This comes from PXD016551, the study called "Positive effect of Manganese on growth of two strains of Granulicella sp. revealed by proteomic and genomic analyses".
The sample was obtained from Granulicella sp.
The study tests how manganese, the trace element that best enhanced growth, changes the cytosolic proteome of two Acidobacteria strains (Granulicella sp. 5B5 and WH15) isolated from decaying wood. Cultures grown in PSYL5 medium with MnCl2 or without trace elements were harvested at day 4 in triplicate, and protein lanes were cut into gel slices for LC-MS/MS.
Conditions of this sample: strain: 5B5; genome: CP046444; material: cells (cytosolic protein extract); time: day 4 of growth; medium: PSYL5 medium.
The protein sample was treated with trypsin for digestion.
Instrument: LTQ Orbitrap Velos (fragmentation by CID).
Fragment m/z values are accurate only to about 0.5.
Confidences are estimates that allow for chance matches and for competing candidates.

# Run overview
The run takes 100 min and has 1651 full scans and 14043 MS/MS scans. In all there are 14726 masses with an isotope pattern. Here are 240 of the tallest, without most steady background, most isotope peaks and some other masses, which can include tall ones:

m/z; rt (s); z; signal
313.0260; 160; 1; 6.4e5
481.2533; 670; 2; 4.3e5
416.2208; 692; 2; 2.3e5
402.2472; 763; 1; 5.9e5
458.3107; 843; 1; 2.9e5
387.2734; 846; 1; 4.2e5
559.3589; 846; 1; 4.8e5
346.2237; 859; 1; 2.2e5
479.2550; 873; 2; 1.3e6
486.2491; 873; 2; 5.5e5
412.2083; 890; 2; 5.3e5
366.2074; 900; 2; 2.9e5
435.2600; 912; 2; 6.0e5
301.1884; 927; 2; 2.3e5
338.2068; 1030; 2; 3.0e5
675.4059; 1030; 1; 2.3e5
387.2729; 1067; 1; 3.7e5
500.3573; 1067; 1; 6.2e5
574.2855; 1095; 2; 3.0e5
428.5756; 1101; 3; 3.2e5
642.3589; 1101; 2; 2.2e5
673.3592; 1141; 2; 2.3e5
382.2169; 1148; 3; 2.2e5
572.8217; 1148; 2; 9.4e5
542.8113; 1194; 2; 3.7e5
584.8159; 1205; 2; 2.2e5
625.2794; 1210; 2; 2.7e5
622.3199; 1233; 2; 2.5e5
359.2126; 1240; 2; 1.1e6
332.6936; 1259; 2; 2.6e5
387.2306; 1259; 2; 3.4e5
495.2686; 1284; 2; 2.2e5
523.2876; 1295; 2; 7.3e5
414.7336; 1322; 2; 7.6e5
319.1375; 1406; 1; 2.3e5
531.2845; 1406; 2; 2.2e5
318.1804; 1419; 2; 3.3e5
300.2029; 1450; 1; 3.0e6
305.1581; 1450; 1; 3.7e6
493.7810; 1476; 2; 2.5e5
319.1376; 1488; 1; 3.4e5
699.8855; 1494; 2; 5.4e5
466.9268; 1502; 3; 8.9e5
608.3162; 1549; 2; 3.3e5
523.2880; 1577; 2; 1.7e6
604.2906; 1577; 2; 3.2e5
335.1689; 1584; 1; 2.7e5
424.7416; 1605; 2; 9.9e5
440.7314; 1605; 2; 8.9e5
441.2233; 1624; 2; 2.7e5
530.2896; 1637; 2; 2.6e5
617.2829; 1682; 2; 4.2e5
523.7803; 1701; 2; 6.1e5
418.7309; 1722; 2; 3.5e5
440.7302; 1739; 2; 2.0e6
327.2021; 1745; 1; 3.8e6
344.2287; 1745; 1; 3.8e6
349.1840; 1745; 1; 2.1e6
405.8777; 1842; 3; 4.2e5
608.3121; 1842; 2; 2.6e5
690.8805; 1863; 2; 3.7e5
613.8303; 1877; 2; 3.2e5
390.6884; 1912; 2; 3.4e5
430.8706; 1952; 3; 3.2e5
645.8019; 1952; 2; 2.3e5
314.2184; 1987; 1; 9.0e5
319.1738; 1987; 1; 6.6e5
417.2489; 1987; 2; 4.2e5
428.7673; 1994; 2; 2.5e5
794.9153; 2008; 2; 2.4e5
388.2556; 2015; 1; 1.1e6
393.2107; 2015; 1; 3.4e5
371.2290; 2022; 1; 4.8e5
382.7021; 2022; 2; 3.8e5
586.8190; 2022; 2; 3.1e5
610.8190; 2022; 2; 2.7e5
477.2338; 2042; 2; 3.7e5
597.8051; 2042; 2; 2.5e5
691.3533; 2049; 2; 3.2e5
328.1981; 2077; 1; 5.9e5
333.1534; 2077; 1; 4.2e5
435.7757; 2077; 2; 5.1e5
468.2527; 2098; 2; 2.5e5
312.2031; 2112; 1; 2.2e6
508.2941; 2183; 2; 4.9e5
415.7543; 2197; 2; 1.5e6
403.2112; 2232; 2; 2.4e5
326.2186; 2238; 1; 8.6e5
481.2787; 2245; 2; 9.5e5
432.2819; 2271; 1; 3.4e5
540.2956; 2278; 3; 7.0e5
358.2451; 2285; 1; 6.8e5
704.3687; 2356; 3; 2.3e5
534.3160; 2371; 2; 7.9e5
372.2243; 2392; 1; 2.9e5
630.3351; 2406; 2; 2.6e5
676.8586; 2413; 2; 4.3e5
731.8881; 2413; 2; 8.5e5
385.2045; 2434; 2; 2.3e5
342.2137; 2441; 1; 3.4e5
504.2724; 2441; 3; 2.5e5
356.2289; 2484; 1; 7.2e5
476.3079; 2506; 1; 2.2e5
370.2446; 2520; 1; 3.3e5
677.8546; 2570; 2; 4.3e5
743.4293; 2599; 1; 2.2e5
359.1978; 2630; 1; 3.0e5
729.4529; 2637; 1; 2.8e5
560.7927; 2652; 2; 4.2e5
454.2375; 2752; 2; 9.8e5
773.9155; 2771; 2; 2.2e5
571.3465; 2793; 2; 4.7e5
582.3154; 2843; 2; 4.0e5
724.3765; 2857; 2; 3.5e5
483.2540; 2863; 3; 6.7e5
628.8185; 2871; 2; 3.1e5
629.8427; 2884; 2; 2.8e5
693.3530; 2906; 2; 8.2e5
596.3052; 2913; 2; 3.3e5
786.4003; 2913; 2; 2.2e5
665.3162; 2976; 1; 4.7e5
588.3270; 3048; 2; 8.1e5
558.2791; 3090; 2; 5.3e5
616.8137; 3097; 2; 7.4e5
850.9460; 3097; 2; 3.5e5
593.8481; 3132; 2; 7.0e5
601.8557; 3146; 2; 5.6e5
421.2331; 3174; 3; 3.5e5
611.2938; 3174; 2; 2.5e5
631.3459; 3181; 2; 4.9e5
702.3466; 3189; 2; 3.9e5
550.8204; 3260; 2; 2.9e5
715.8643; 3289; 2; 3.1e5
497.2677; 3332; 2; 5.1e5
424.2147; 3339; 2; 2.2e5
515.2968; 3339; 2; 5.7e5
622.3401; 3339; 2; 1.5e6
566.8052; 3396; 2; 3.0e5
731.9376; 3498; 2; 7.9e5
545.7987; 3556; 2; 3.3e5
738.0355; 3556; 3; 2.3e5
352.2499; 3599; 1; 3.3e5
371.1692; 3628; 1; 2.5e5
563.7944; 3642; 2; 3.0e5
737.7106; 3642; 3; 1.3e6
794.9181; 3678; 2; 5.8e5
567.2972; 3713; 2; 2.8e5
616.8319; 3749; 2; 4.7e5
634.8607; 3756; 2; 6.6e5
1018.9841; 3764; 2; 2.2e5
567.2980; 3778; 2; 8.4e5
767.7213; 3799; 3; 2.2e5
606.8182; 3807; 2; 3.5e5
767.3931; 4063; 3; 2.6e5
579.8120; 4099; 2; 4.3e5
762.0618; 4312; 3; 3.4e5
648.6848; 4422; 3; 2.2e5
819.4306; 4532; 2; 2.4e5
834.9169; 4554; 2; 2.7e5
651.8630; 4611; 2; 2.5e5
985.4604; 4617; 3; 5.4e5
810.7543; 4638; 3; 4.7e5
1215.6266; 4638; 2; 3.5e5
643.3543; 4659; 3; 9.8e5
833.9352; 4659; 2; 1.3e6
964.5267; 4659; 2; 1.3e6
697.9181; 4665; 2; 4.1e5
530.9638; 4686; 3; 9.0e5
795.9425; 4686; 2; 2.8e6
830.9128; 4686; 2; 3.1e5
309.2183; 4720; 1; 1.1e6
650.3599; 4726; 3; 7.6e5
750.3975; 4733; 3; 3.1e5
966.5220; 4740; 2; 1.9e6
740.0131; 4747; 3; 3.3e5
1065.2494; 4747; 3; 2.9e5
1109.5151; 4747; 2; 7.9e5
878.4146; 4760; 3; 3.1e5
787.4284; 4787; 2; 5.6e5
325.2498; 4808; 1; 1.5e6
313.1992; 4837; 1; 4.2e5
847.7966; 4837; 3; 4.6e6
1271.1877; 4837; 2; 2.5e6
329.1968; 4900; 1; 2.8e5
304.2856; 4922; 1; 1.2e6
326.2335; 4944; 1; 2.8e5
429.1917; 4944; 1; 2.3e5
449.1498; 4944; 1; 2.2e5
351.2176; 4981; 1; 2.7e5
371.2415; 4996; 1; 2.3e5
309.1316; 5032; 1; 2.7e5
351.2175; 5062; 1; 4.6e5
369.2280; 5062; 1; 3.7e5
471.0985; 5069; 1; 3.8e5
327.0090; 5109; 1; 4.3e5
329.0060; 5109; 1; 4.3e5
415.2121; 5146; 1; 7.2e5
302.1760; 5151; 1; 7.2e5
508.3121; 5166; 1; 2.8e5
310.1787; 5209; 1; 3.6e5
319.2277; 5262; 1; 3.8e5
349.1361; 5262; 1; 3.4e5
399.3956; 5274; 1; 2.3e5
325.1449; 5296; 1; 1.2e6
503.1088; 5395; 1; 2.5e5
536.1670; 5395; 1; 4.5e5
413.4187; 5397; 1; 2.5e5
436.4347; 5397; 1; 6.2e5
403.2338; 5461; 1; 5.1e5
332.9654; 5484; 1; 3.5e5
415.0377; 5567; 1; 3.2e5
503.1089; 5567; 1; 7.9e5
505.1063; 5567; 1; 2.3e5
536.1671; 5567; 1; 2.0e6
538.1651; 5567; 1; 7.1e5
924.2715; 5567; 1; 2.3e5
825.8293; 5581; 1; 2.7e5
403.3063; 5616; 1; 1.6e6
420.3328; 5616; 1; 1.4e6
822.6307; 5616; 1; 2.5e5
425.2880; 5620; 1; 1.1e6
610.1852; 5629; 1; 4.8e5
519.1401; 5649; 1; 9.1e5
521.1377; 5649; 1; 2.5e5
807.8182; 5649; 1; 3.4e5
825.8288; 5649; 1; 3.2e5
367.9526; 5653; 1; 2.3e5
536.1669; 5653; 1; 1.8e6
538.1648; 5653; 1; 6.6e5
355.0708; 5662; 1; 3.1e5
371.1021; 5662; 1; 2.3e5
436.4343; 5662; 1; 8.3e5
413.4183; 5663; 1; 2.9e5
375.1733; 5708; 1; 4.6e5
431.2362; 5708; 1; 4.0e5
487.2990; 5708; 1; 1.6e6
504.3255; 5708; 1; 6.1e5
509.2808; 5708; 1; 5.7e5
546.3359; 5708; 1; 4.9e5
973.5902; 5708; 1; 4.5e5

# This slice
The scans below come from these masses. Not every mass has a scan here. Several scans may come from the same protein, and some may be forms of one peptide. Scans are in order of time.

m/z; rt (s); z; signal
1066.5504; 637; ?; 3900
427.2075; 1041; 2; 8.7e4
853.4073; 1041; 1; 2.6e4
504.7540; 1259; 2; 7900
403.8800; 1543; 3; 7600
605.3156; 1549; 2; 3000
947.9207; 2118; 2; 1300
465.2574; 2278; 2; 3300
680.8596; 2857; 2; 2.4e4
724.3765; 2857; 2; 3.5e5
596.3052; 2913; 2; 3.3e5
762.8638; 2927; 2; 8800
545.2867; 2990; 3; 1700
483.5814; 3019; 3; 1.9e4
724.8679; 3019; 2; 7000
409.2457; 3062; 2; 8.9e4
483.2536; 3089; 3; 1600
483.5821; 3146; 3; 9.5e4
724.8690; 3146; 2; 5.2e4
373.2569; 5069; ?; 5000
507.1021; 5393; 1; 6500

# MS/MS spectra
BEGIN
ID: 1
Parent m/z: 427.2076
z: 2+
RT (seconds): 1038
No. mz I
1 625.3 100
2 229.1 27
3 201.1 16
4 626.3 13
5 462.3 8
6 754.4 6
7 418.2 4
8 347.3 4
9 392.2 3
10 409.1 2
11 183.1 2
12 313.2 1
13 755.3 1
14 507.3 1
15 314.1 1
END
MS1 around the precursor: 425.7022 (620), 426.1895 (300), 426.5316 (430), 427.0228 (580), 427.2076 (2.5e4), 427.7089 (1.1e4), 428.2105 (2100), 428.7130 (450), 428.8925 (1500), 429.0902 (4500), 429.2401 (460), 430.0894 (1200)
Peaks accounted for: 347.3: y3 +ATR | 462.3: y4 +D | 625.3: y5 +Y | 754.4: y6 +E | 229.1: b2 +VE | 392.2: b3 +Y | 507.3: b4 +D | 201.1: a2 | 418.2: parent-H2O^2+ | 626.3: y5 M+1 | 755.3: y6 M+1
Candidate: VEYDATR - 99%

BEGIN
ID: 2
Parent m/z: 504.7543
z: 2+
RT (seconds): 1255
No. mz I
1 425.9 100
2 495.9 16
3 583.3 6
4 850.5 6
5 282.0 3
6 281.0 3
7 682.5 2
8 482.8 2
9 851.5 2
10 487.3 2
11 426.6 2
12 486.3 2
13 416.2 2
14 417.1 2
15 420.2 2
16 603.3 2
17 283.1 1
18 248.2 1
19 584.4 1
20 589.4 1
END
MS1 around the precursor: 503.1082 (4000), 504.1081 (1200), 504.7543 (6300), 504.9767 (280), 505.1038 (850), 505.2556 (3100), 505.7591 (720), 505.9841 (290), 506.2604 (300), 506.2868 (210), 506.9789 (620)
Peaks accounted for: 248.2: y2 +TK | 420.2: y4 +GD | 583.3: y5 +Y | 682.5: y6 +V | 850.5: y8 +PA | 425.9: y8^2+ | 589.4: b6 | 495.9: parent-H2O^2+ | 584.4: y5 M+1 | 851.5: y8 M+1
Candidate: GTPAVYGDTK - 99%

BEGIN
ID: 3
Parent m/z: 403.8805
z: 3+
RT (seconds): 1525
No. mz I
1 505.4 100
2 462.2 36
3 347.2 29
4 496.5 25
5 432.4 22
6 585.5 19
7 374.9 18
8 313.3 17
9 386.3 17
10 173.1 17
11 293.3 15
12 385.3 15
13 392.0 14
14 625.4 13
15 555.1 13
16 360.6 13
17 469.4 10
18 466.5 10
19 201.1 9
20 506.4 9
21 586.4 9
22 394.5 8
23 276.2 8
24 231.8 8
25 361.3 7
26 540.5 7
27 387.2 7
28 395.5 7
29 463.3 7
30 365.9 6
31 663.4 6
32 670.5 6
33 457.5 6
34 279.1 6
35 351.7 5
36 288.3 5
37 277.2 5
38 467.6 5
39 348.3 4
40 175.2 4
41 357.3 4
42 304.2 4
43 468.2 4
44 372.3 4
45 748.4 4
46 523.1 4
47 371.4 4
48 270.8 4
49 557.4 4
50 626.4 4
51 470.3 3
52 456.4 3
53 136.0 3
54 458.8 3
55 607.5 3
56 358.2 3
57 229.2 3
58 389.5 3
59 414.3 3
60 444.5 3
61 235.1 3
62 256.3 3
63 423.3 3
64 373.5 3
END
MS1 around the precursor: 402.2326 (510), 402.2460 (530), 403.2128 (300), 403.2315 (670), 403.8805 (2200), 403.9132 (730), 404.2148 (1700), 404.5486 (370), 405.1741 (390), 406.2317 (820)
Relative to scan 1, the neutral mass is about 356.22 Da heavier. The peaks in common include that scan's y3, y4 and y5. Shifted by that mass: that scan's b2 to 585.5 (b5 here), b3 to 748.4 (b6 here).
Peaks accounted for: 175.2: y1 +R | 276.2: y2 +T | 347.2: y3 +A | 462.2: y4 +D | 625.4: y5 +Y | 313.3: y5^2+ | 505.4: y8^2+ +RVE | 555.1: y9^2+ +V | 201.1: b2 +TV | 357.3: b3 +R | 456.4: b4 +V | 585.5: b5 +E | 293.3: b5^2+ | 748.4: b6 +Y | 374.9: b6^2+ | 432.4: b7^2+ +D | 496.5: y8-H2O^2+ | 173.1: a2 | 136.0: Y immonium | 463.3: y4 M+1 | 586.4: b5 M+1 | 626.4: y5 M+1
Candidate: TVRVEYDATR - 99%

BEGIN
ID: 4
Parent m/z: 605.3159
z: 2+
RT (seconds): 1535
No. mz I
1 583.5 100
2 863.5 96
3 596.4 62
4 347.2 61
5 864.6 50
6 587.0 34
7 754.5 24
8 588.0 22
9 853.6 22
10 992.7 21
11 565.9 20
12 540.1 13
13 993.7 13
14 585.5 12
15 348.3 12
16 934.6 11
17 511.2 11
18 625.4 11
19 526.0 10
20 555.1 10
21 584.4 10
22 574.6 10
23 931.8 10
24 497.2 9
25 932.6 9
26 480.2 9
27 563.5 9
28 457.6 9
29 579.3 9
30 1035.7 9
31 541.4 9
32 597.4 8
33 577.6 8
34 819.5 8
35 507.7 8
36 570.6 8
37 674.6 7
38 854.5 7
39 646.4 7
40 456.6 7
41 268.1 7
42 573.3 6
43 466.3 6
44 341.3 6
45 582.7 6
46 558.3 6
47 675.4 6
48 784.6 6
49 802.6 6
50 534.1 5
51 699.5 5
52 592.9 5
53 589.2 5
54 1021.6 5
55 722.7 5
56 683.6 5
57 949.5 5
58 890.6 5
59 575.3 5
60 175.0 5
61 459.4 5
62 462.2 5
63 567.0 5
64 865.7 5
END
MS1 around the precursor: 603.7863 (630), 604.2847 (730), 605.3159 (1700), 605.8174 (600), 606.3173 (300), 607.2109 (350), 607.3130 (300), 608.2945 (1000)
Same neutral mass as scan 3, in a different charge state and at about the same time. Recurring here: that scan's b5, y3, y4, y5 and y9^2+.
Peaks accounted for: 347.2: y3 +ATR | 462.2: y4 +D | 625.4: y5 +Y | 754.5: y6 +E | 853.6: y7 +V | 555.1: y9^2+ +VR | 585.5: b5 | 863.5: b7 +YD | 934.6: b8 +A | 1035.7: b9 +T | 992.7: y8-NH3 | 596.4: parent-H2O^2+ | 854.5: y7 M+1 | 864.6: b7 M+1 | 993.7: y8-NH3 M+1
Candidate: TVRVEYDATR - 99%

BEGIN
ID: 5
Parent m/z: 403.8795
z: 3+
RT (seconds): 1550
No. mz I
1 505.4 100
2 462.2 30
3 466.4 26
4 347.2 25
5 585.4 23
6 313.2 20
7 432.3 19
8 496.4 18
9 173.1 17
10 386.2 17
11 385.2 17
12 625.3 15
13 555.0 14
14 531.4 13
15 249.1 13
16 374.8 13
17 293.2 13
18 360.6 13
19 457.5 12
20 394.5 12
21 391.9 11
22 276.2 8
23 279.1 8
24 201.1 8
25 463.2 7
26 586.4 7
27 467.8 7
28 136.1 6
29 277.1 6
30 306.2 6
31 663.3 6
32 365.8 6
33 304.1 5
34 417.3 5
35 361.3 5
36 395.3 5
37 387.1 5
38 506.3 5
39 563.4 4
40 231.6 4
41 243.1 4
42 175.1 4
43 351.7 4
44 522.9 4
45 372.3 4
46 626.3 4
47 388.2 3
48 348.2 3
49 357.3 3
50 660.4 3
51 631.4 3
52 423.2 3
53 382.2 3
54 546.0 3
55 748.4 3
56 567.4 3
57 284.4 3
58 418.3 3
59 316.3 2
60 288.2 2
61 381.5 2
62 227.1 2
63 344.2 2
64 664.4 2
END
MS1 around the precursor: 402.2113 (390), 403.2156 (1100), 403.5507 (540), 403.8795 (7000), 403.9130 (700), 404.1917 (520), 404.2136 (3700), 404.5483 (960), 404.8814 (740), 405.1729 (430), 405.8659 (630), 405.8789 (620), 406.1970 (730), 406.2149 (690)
The same neutral mass as scan 4, at another charge and at about the same time. Recurring here: that scan's b5, y3, y4, y5 and y9^2+.
Peaks accounted for: 175.1: y1 +R | 276.2: y2 +T | 347.2: y3 +A | 462.2: y4 +D | 625.3: y5 +Y | 313.2: y5^2+ | 505.4: y8^2+ +RVE | 555.0: y9^2+ +V | 201.1: b2 +TV | 357.3: b3 +R | 585.4: b5 +VE | 293.2: b5^2+ | 748.4: b6 +Y | 374.8: b6^2+ | 432.3: b7^2+ +D | 467.8: b8^2+ +A | 496.4: y8-H2O^2+ | 173.1: a2 | 136.1: Y immonium | 463.2: y4 M+1 | 586.4: b5 M+1 | 626.3: y5 M+1
Candidate: TVRVEYDATR - 99%

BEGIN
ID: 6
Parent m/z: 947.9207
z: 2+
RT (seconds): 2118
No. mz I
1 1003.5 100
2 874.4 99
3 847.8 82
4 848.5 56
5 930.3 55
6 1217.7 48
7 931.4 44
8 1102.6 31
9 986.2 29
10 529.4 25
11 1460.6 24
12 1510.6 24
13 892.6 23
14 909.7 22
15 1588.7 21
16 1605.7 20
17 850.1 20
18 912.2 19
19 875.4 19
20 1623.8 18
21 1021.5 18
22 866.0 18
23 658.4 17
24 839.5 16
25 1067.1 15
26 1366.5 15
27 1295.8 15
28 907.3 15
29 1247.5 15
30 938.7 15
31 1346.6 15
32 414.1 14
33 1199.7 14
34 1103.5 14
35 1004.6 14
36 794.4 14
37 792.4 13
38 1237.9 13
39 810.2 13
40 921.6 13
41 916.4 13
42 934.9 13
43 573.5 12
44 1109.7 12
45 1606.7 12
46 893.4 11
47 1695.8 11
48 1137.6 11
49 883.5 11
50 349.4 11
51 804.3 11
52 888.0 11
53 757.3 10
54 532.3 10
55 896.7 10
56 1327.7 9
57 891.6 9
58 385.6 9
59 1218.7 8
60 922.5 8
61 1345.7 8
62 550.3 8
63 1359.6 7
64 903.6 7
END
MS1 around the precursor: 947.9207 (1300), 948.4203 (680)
Peaks accounted for: 529.4: y5 | 658.4: y6 +E | 874.4: y8 +TD | 1003.5: y9 +Q[Deamidated] | 1102.6: y10 +V | 1345.7: y12 +EN | 1460.6: y13 +D | 847.8: y15^2+ +SM[Oxidation] | 550.3: b5 | 892.6: b8 +ENV | 1021.5: b9 +Q[Deamidated] | 1366.5: b12 +TDE | 1510.6: b14 +GS | 1623.8: b15 +I | 1327.7: y12-H2O | 532.3: b5-H2O | 1605.7: b15-H2O | 1004.6: y9 M+1 | 1103.5: y10 M+1 | 1606.7: b15-H2O M+1
Candidate: TVSM[Oxidation]DENVQ[Deamidated]TDEGSIPR - 95%

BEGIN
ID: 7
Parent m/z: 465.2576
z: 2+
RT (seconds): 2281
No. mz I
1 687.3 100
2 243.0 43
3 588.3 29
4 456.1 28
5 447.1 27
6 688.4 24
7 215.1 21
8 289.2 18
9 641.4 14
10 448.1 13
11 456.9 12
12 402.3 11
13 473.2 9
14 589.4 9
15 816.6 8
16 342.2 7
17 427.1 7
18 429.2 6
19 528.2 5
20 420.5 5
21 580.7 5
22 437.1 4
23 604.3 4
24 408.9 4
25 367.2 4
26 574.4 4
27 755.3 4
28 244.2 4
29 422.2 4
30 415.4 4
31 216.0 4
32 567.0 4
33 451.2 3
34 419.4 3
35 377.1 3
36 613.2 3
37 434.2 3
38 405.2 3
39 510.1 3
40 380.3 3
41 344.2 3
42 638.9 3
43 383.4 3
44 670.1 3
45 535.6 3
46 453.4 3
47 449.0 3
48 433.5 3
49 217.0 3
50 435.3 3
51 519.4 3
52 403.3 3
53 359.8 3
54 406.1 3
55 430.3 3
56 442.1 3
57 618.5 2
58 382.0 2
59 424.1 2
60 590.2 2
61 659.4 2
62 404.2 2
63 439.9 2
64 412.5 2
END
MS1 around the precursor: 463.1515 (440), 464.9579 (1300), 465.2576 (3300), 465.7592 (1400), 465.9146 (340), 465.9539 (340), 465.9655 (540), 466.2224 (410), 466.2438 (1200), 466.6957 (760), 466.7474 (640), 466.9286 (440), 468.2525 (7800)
Peaks accounted for: 289.2: y3 +GGR | 402.3: y4 +L | 473.2: y5 +A | 588.3: y6 +D | 687.3: y7 +V | 243.0: b2 +LE | 342.2: b3 +V | 528.2: b5 +DA | 641.4: b6 +L | 755.3: b8 +GG | 510.1: b5-H2O | 215.1: a2 or y2-NH3 | 403.3: y4 M+1 | 589.4: y6 M+1 | 688.4: y7 M+1
Candidate: LEVDALGGR - 99%

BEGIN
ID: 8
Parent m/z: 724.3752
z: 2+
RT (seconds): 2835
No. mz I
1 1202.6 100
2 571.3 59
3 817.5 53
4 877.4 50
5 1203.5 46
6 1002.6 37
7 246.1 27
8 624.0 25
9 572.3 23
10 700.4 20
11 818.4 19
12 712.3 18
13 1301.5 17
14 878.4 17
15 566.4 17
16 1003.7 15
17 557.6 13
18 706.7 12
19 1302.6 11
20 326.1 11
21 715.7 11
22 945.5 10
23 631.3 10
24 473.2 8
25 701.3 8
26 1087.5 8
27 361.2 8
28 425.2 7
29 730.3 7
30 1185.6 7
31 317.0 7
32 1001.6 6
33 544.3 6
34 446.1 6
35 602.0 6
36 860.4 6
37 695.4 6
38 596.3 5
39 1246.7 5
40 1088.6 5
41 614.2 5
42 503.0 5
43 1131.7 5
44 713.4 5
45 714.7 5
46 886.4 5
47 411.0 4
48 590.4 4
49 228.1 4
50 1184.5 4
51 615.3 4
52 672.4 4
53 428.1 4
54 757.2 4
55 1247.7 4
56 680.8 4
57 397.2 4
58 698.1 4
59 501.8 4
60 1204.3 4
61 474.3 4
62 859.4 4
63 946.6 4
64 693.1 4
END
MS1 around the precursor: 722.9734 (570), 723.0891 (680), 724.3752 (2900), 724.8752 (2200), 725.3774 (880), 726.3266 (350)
Peaks accounted for: 246.1: y2 +VK | 361.2: y3 +D | 474.3: y4 +L | 571.3: y5 +P | 817.5: y7 +VF | 945.5: y8 +K | 473.2: y8^2+ | 1002.6: y9 +G | 501.8: y9^2+ | 1131.7: y10 +E | 566.4: y10^2+ | 1246.7: y11 +D | 624.0: y11^2+ | 317.0: b3 +SND | 446.1: b4 +E | 631.3: b6 +GK | 730.3: b7 +V | 877.4: b8 +F | 1087.5: b10 +PL | 1202.6: b11 +D | 1301.5: b12 +V | 228.1: y2-H2O | 700.4: y6-H2O | 428.1: b4-H2O | 614.2: b6-NH3 | 712.3: b7-H2O | 859.4: b8-H2O | 860.4: b8-NH3 | 1184.5: b11-H2O | 1185.6: b11-NH3 | 715.7: parent-H2O^2+ | 572.3: y5 M+1 | 818.4: y7 M+1 | 878.4: b8 M+1 | 946.6: y8 M+1 | 1003.7: y9 M+1 | 1088.6: b10 M+1 | 1203.5: b11 M+1 | 1247.7: y11 M+1 | 1302.6: b12 M+1
Candidate: SNDEGKVFPLDVK - 99%

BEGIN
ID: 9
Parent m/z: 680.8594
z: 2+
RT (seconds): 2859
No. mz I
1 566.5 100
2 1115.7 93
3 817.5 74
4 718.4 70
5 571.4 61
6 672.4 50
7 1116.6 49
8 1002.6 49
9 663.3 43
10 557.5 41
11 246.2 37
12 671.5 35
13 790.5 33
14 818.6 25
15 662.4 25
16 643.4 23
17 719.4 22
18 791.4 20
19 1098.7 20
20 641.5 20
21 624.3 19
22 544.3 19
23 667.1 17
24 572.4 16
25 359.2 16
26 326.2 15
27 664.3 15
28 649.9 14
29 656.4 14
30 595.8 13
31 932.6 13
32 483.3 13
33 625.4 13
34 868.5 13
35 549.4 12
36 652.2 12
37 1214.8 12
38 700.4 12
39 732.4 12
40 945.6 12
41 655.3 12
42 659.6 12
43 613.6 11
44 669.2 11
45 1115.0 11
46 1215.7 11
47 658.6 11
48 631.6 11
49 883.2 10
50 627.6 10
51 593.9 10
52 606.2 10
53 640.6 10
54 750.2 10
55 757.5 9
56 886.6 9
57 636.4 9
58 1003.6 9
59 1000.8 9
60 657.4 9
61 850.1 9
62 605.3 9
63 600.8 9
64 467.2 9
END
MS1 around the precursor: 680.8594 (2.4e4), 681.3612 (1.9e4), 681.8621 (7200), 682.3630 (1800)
Relative to scan 8, this peptide measures about 87.03 Da lighter. The two peak together, so the shorter may have broken off the longer in the ion source. Shared peaks include that scan's y2, y5, y7, y8, y9 and y10^2+. Moved by the same mass: scan 8's b4 to 359.2 (b3 here), b6 to 544.3 (b5 here), b7 to 643.4 (b6 here), b8 to 790.5 (b7 here), b11 to 1115.7 (b10 here).
Peaks accounted for: 246.2: y2 +VK | 571.4: y5 +PLD | 718.4: y6 +F | 817.5: y7 +V | 945.6: y8 +K | 1002.6: y9 +G | 566.5: y10^2+ +E | 359.2: b3 +NDE | 544.3: b5 +GK | 643.4: b6 +V | 790.5: b7 +F | 1115.7: b10 +PLD | 671.5: parent-H2O^2+ | 572.4: y5 M+1 | 719.4: y6 M+1 | 791.4: b7 M+1 | 818.6: y7 M+1 | 1003.6: y9 M+1 | 1116.6: b10 M+1
Candidate: NDEGKVFPLDVK - 99%

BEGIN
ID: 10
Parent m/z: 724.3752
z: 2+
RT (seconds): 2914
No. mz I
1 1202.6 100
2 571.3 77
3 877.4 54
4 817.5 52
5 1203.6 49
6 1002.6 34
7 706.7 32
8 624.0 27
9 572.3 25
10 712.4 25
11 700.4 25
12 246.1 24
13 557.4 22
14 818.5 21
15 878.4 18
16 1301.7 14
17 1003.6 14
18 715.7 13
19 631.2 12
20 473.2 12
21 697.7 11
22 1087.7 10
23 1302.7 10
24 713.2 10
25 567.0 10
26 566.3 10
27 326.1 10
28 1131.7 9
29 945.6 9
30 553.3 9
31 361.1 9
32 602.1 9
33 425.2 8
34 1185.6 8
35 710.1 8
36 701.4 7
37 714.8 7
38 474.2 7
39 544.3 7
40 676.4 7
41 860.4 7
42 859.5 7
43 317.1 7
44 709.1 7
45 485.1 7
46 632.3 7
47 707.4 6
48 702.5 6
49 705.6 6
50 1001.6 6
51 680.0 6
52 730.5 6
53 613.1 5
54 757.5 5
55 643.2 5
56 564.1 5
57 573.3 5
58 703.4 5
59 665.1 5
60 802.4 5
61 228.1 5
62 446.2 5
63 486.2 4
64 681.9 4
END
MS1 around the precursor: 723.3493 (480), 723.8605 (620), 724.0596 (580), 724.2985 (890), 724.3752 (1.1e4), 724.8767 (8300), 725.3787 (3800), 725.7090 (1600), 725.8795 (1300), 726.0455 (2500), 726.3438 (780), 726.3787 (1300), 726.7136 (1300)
The same precursor as scan 8. The peaks in common include scan 8's y5, y7, y8, y8^2+, y9, y10, y10^2+ and y11^2+.
Peaks accounted for: 246.1: y2 +VK | 361.1: y3 +D | 571.3: y5 +PL | 817.5: y7 +VF | 945.6: y8 +K | 473.2: y8^2+ | 1002.6: y9 +G | 1131.7: y10 +E | 566.3: y10^2+ | 624.0: y11^2+ +D | 317.1: b3 +SND | 446.2: b4 +E | 631.2: b6 +GK | 730.5: b7 +V | 877.4: b8 +F | 1087.7: b10 +PL | 544.3: b10^2+ | 1202.6: b11 +D | 1301.7: b12 +V | 228.1: y2-H2O | 553.3: y5-H2O | 700.4: y6-H2O | 557.4: y10-H2O^2+ | 485.1: b5-H2O | 712.4: b7-H2O | 859.5: b8-H2O | 860.4: b8-NH3 | 1185.6: b11-NH3 | 715.7: parent-H2O^2+ | 572.3: y5 M+1 | 632.3: b6 M+1 | 818.5: y7 M+1 | 878.4: b8 M+1 | 1003.6: y9 M+1 | 1203.6: b11 M+1 | 1302.7: b12 M+1
Candidate: SNDEGKVFPLDVK - 99%

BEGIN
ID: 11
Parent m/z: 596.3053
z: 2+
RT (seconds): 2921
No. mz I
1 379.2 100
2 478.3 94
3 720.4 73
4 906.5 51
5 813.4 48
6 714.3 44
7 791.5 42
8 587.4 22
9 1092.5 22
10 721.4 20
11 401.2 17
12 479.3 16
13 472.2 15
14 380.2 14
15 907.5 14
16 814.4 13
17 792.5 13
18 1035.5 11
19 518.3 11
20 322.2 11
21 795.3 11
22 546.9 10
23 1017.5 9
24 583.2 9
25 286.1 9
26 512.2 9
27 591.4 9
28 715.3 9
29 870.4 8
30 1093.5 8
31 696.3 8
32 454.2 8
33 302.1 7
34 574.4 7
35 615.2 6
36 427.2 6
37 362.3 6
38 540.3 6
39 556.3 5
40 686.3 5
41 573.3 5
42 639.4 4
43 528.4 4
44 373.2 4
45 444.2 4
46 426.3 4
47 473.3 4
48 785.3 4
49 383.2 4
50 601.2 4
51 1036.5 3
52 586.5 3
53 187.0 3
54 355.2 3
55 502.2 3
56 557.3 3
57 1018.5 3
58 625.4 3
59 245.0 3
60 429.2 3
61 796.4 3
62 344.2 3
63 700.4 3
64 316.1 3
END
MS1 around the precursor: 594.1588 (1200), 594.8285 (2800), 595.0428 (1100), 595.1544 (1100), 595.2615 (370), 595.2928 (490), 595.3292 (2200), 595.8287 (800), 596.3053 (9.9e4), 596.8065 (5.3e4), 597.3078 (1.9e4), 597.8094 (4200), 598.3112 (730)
Peaks accounted for: 322.2: y2 +M[Oxidation]R | 379.2: y3 +G | 720.4: y6 +VEI | 791.5: y7 +A | 1092.5: y10 +ASE[Methyl] | 546.9: y10^2+ | 401.2: b4 | 472.2: b5 +A | 700.4: b7 +VE | 813.4: b8 +I | 870.4: b9 +G | 1017.5: b10 +M[Oxidation] | 383.2: b4-H2O | 454.2: b5-H2O | 373.2: a4 | 444.2: a5 | 587.4: parent-H2O^2+ | 380.2: y3 M+1 | 473.3: b5 M+1 | 721.4: y6 M+1 | 792.5: y7 M+1 | 814.4: b8 M+1 | 1018.5: b10 M+1 | 1093.5: y10 M+1
Candidate: VASE[Methyl]AVEIGM[Oxidation]R - 45% / VASE[Methyl]AEVIGM[Oxidation]R - 40%

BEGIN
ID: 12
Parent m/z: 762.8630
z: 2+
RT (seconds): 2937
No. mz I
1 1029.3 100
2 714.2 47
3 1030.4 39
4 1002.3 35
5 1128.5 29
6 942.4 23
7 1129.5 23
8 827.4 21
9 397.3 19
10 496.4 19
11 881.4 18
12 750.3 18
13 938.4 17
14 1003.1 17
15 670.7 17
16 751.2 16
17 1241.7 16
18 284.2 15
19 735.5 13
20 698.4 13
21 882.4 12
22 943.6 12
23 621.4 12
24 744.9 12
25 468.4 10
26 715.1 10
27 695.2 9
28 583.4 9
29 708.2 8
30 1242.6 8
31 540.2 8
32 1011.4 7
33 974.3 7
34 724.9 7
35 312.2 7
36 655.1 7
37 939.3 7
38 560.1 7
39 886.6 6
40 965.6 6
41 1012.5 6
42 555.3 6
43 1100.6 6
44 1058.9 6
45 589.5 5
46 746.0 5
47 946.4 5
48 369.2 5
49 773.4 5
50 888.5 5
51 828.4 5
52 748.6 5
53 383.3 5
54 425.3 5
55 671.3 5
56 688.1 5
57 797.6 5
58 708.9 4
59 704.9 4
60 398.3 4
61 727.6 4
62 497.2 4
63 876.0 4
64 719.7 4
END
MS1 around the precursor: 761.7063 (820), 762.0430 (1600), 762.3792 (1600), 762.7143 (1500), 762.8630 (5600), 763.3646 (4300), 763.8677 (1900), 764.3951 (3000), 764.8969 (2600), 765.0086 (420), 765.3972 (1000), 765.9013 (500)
Peaks accounted for: 425.3: y3 +YSR | 540.2: y4 +N[Deamidated] | 827.4: y7 +GDD | 942.4: y8 +D | 1029.3: y9 +S | 1128.5: y10 +V | 1241.7: y11 +L | 621.4: y11^2+ | 284.2: b3 +AIV | 397.3: b4 +L | 496.4: b5 +V | 583.4: b6 +S | 698.4: b7 +D | 1100.6: b11 | 1011.4: y9-H2O | 369.2: a4 | 468.4: a5 | 555.3: a6 | 398.3: b4 M+1 | 497.2: b5 M+1 | 828.4: y7 M+1 | 943.6: y8 M+1 | 1030.4: y9 M+1 | 1129.5: y10 M+1 | 1242.6: y11 M+1
Candidate: AIVLVSDGDDN[Deamidated]YSR - 98%

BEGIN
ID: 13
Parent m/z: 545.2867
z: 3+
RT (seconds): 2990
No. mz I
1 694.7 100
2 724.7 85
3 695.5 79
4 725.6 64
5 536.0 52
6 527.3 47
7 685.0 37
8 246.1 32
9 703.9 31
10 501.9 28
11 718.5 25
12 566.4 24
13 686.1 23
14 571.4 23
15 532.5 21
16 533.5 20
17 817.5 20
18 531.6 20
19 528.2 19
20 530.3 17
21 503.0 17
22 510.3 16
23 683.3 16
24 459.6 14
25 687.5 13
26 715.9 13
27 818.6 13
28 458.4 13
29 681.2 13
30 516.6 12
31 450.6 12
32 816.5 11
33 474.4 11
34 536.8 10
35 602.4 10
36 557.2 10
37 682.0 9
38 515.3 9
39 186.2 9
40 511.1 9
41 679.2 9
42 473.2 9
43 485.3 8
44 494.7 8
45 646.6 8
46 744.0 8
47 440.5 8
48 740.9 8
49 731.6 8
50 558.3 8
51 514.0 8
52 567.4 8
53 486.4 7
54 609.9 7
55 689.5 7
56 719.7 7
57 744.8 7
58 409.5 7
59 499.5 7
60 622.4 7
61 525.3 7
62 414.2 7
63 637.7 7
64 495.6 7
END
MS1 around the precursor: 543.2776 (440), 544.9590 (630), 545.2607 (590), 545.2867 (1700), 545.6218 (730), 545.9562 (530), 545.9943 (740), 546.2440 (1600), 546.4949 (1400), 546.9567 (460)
Relative to scan 8, the neutral mass is about 186.10 Da heavier. The peaks in common include that scan's y2, y4, y5, y9^2+ and y10^2+.
Peaks accounted for: 246.1: y2 +VK | 474.4: y4 +LD | 571.4: y5 +P | 718.5: y6 +F | 501.9: y9^2+ +GKV | 566.4: y10^2+ +E | 681.2: y12^2+ +N[Deamidated]D | 724.7: y13^2+ +S | 186.2: b2 +GK | 532.5: b10^2+ | 694.7: b13^2+ +PLD | 485.3: b5-H2O | 817.5: y7 or b8
Candidate: GKSN[Deamidated]DEGKVFPLDVK - 95%

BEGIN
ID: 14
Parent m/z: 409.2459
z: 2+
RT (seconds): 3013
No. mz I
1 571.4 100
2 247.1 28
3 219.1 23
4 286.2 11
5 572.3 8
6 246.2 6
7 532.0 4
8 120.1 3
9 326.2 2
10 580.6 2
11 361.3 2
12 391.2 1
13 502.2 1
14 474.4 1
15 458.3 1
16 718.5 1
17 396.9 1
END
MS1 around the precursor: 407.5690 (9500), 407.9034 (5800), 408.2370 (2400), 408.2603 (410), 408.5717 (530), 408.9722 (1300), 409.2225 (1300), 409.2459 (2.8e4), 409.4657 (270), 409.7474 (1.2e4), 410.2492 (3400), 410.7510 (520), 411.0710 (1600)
Against scan 9, the neutral mass is about 543.23 Da lighter. Shared peaks include scan 9's y2 and y5. Moved by the same mass: that scan's b7 to 247.1 (b2 here), b10 to 572.3 (b5 here).
Peaks accounted for: 246.2: y2 +VK | 361.3: y3 +D | 571.4: y5 +PL | 286.2: y5^2+ | 247.1: b2 +VF | 572.3: b5 +PLD | 326.2: b3-H2O | 219.1: a2 | 120.1: F immonium
Candidate: VFPLDVK - 99%

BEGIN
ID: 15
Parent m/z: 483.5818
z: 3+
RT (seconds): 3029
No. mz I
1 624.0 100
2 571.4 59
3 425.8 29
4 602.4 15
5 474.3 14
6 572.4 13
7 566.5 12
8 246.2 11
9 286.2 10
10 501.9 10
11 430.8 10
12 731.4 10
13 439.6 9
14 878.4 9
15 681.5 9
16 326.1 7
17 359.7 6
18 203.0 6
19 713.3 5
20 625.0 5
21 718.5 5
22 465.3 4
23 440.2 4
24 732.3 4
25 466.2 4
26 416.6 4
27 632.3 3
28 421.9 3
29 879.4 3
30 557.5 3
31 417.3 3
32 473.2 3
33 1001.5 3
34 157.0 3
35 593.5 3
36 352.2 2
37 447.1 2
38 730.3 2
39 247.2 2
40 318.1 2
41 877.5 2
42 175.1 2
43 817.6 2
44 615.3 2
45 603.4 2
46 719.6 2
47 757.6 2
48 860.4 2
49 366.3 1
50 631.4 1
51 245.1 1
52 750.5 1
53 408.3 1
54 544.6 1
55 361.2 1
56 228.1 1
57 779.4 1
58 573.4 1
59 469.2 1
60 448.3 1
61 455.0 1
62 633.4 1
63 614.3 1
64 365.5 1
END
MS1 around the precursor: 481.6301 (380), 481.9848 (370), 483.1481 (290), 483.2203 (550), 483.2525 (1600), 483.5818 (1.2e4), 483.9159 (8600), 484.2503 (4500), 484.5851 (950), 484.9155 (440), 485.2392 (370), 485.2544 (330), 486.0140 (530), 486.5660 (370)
Relative to scan 8, this peptide measures about 0.99 Da heavier. The peaks in common include that scan's y2, y4, y5, y8^2+, y9^2+, y10^2+ and y11^2+.
Peaks accounted for: 246.2: y2 +VK | 474.3: y4 +LD | 571.4: y5 +P | 286.2: y5^2+ | 718.5: y6 +F | 359.7: y6^2+ | 473.2: y8^2+ +KV | 501.9: y9^2+ +G | 566.5: y10^2+ +E | 624.0: y11^2+ +D | 681.5: y12^2+ +N[Deamidated] | 203.0: b2 +SN[Deamidated] | 318.1: b3 +D | 447.1: b4 +E | 632.3: b6 +GK | 731.4: b7 +V | 878.4: b8 +F | 439.6: b8^2+ | 602.4: b11^2+ +PLD | 557.5: y10-H2O^2+ | 713.3: b7-H2O | 430.8: b8-H2O^2+ | 593.5: b11-H2O^2+ | 175.1: a2 | 572.4: y5 M+1 | 633.4: b6 M+1 | 719.6: y6 M+1 | 732.3: b7 M+1 | 879.4: b8 M+1
Candidate: SN[Deamidated]DEGKVFPLDVK - 99%

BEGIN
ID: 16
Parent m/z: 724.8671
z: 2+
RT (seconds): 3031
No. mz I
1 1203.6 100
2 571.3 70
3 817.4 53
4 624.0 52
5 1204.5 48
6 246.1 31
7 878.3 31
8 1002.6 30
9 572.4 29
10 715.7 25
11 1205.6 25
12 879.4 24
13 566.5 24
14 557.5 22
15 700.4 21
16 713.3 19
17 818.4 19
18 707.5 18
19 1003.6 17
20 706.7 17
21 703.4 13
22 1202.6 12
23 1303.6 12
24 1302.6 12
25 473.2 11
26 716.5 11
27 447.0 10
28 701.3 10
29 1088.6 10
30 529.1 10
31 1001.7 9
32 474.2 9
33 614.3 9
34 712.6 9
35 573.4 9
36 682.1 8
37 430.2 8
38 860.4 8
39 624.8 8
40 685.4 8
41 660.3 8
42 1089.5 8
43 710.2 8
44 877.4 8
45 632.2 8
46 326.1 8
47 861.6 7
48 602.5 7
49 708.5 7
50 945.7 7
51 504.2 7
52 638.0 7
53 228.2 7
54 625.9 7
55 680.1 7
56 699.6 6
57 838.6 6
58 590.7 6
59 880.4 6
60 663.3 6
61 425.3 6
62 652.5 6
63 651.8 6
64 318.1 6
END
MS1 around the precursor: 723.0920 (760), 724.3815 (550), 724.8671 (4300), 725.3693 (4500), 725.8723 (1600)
Same neutral mass as scan 15, at another charge and at about the same time. The peaks in common include that scan's b6, b8, y2, y4, y5, y8^2+, y10^2+ and y11^2+.
Peaks accounted for: 246.1: y2 +VK | 474.2: y4 +LD | 571.3: y5 +P | 817.4: y7 +VF | 473.2: y8^2+ +K | 1002.6: y9 +G | 566.5: y10^2+ +E | 624.0: y11^2+ +D | 318.1: b3 +SN[Deamidated]D | 447.0: b4 +E | 504.2: b5 +G | 632.2: b6 +K | 878.3: b8 +VF | 1088.6: b10 +PL | 1203.6: b11 +D | 1302.6: b12 +V | 651.8: b12^2+ | 228.2: y2-H2O | 700.4: y6-H2O | 430.2: b4-NH3 | 614.3: b6-H2O | 713.3: b7-H2O | 860.4: b8-H2O | 715.7: parent-H2O^2+ | 572.4: y5 M+1 | 818.4: y7 M+1 | 1003.6: y9 M+1 | 1089.5: b10 M+1 | 1204.5: b11 M+1 | 1303.6: b12 M+1
Candidate: SN[Deamidated]DEGKVFPLDVK - 98%

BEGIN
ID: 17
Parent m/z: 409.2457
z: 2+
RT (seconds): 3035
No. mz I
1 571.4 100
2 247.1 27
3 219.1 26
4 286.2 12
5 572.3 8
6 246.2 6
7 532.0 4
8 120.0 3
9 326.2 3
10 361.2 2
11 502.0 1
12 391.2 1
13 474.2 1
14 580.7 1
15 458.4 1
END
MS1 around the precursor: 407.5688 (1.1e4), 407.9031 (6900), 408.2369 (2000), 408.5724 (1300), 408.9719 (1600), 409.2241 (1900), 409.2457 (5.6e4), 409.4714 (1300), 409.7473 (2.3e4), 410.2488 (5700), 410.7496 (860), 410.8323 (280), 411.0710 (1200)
The same precursor as scan 14 and at about the same time. Shared peaks include that scan's b2, b5, y2, y3, y5 and y5^2+.
Peaks accounted for: 246.2: y2 +VK | 361.2: y3 +D | 571.4: y5 +PL | 286.2: y5^2+ | 247.1: b2 +VF | 572.3: b5 +PLD | 326.2: b3-H2O | 219.1: a2 | 120.0: F immonium
Candidate: VFPLDVK - 98%

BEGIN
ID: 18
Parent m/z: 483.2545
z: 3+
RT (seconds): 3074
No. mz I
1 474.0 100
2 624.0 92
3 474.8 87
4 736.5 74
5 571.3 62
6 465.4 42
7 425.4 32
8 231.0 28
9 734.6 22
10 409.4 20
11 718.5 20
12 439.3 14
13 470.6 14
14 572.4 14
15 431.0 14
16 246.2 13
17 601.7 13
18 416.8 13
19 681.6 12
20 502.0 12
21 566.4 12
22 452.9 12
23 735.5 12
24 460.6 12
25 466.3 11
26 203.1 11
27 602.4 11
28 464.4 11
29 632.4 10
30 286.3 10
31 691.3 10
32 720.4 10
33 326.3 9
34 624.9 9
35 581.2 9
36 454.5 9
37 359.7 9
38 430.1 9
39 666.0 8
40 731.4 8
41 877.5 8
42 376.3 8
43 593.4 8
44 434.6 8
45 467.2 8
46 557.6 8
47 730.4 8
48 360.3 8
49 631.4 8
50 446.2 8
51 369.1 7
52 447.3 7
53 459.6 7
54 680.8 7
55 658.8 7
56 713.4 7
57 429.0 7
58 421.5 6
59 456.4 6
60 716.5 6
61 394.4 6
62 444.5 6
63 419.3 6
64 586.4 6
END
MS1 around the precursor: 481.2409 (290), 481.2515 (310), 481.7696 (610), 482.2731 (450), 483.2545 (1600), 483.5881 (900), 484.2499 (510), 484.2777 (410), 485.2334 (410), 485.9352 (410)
The same neutral mass as scan 8, at another charge, but 4 min later. Recurring here: scan 8's b6, b7, b8, y2, y5, y9^2+, y10^2+ and y11^2+.
Peaks accounted for: 246.2: y2 +VK | 571.3: y5 +PLD | 286.3: y5^2+ | 718.5: y6 +F | 359.7: y6^2+ | 409.4: y7^2+ +V | 502.0: y9^2+ +GK | 566.4: y10^2+ +E | 624.0: y11^2+ +D | 680.8: y12^2+ +N | 454.5: y12^3+ | 446.2: b4 | 631.4: b6 +GK | 730.4: b7 +V | 877.5: b8 +F | 439.3: b8^2+ | 601.7: b11^2+ +PLD | 456.4: y4-H2O | 572.4: y5 M+1
Candidate: SNDEGKVFPLDVK - 99%

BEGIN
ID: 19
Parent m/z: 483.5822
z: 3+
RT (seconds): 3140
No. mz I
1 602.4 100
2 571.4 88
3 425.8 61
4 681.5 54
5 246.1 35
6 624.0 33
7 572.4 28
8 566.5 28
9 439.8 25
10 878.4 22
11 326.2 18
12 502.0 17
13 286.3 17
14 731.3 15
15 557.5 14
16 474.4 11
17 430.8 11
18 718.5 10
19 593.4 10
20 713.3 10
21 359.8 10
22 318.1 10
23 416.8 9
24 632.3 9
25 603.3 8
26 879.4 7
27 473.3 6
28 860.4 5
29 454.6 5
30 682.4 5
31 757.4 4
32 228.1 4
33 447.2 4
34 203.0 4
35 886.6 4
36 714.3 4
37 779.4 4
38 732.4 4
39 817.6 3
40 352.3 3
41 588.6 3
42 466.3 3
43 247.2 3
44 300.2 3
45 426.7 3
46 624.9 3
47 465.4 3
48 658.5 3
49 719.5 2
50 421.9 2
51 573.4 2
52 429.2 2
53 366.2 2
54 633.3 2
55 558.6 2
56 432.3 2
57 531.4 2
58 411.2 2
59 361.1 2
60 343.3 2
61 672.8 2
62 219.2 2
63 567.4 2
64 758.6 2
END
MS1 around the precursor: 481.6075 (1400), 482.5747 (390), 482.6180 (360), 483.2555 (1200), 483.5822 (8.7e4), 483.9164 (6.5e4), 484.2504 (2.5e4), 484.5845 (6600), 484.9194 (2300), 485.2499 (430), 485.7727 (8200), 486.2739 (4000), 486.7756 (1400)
The same precursor as scan 15, but 2 min later. The peaks in common include that scan's y5^2+, y6, y6^2+, y8^2+, y9^2+, y10^2+, y11^2+ and y12^2+.
Peaks accounted for: 246.1: y2 +VK | 474.4: y4 +LD | 571.4: y5 +P | 286.3: y5^2+ | 718.5: y6 +F | 359.8: y6^2+ | 817.6: y7 +V | 473.3: y8^2+ +K | 502.0: y9^2+ +G | 566.5: y10^2+ +E | 624.0: y11^2+ +D | 681.5: y12^2+ +N[Deamidated] | 203.0: b2 +SN[Deamidated] | 318.1: b3 +D | 447.2: b4 +E | 632.3: b6 +GK | 731.3: b7 +V | 366.2: b7^2+ | 878.4: b8 +F | 439.8: b8^2+ | 602.4: b11^2+ +PLD | 343.3: y3-H2O | 557.5: y10-H2O^2+ | 300.2: b3-H2O | 429.2: b4-H2O | 713.3: b7-H2O | 860.4: b8-H2O | 430.8: b8-H2O^2+ | 593.4: b11-H2O^2+ | 572.4: y5 M+1 | 633.3: b6 M+1 | 719.5: y6 M+1 | 732.4: b7 M+1 | 879.4: b8 M+1
Candidate: SN[Deamidated]DEGKVFPLDVK - 99%

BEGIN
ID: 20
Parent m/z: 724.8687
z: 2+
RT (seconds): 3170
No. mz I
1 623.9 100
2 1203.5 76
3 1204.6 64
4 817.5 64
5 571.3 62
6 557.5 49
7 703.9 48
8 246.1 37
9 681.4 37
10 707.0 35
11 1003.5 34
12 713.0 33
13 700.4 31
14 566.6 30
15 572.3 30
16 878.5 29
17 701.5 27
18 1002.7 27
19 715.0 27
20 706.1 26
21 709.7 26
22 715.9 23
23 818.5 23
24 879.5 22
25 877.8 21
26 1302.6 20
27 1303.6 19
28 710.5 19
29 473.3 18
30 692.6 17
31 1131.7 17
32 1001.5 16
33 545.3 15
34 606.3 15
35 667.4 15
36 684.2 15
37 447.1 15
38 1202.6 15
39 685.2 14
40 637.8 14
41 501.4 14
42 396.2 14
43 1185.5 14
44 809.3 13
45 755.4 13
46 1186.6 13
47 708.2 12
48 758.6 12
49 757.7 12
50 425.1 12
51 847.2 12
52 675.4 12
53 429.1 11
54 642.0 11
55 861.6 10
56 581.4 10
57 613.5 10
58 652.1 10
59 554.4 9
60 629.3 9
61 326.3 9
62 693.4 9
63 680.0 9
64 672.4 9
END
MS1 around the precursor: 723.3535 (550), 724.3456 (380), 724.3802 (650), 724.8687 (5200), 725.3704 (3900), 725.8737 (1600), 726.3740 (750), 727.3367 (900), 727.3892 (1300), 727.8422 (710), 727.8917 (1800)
Same neutral mass as scan 15, at another charge, but 2 min later. Recurring here: scan 15's b4, b8, y2, y5, y8^2+, y10^2+, y11^2+ and y12^2+.
Peaks accounted for: 246.1: y2 +VK | 571.3: y5 +PLD | 817.5: y7 +VF | 473.3: y8^2+ +K | 1002.7: y9 +G | 1131.7: y10 +E | 566.6: y10^2+ | 623.9: y11^2+ +D | 681.4: y12^2+ +N[Deamidated] | 447.1: b4 | 878.5: b8 | 1203.5: b11 +PLD | 1302.6: b12 +V | 554.4: y5-NH3 | 557.5: y10-H2O^2+ | 429.1: b4-H2O | 1185.5: b11-H2O | 572.3: y5 M+1 | 818.5: y7 M+1 | 1186.6: b11-H2O M+1 | 1204.6: b11 M+1 | 1303.6: b12 M+1
Candidate: SN[Deamidated]DEGKVFPLDVK - 98%

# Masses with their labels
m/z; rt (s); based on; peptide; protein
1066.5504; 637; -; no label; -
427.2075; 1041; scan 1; VEYDATR; HMA domain-containing protein (A0A4Q0T1A6)
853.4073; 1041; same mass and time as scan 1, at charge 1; VEYDATR; HMA domain-containing protein (A0A4Q0T1A6)
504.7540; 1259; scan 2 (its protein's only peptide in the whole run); GTPAVYGDTK; Uncharacterized protein (A0A4Q0T4K1) (rests on one peptide)
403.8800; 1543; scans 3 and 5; TVRVEYDATR; HMA domain-containing protein (A0A4Q0T1A6)
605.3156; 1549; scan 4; TVRVEYDATR; HMA domain-containing protein (A0A4Q0T1A6)
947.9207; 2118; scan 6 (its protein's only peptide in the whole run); TVSM[Oxidation]DENVQ[Deamidated]TDEGSIPR; RNA polymerase sigma factor (A0A4V1L5P1) (rests on one peptide)
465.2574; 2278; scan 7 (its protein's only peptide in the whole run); LEVDALGGR; Membrane fusion protein (Multidrug efflux system) (A0A7W8E1J4) (rests on one peptide)
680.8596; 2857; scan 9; NDEGKVFPLDVK; groES
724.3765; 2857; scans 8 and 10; SNDEGKVFPLDVK; groES
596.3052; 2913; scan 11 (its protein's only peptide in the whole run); VASE[Methyl]AVEIGM[Oxidation]R (only a guess); Multimodular transpeptidase-transglycosylase (A0A4Q0T081), if the peptide is right (rests on one peptide)
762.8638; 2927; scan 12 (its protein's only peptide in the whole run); AIVLVSDGDDN[Deamidated]YSR; von Willebrand factor, type A (A0A4Q0T617) (rests on one peptide)
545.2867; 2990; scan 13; GKSN[Deamidated]DEGKVFPLDVK; groES
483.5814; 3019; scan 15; SN[Deamidated]DEGKVFPLDVK; groES
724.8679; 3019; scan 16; SN[Deamidated]DEGKVFPLDVK; groES
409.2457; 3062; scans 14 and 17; VFPLDVK; groES
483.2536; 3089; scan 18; SNDEGKVFPLDVK; groES
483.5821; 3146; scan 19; SN[Deamidated]DEGKVFPLDVK; groES
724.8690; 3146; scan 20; SN[Deamidated]DEGKVFPLDVK; groES
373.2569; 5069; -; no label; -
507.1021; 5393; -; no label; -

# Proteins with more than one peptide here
- Scans 1, 3, 4 and 5: 2 peptides of HMA domain-containing protein (GRAN_4415, A0A4Q0T1A6, Granulicella sibirica). These scans cover residues 42-51 of its 88 residues.
- Scans 8, 9, 10, 13, 14, 15, 16, 17, 18, 19 and 20: 4 peptides of Co-chaperonin GroES (groES, A0A4Q0T2Y8, Granulicella sibirica). These scans cover residues 48-62 of its 98 residues.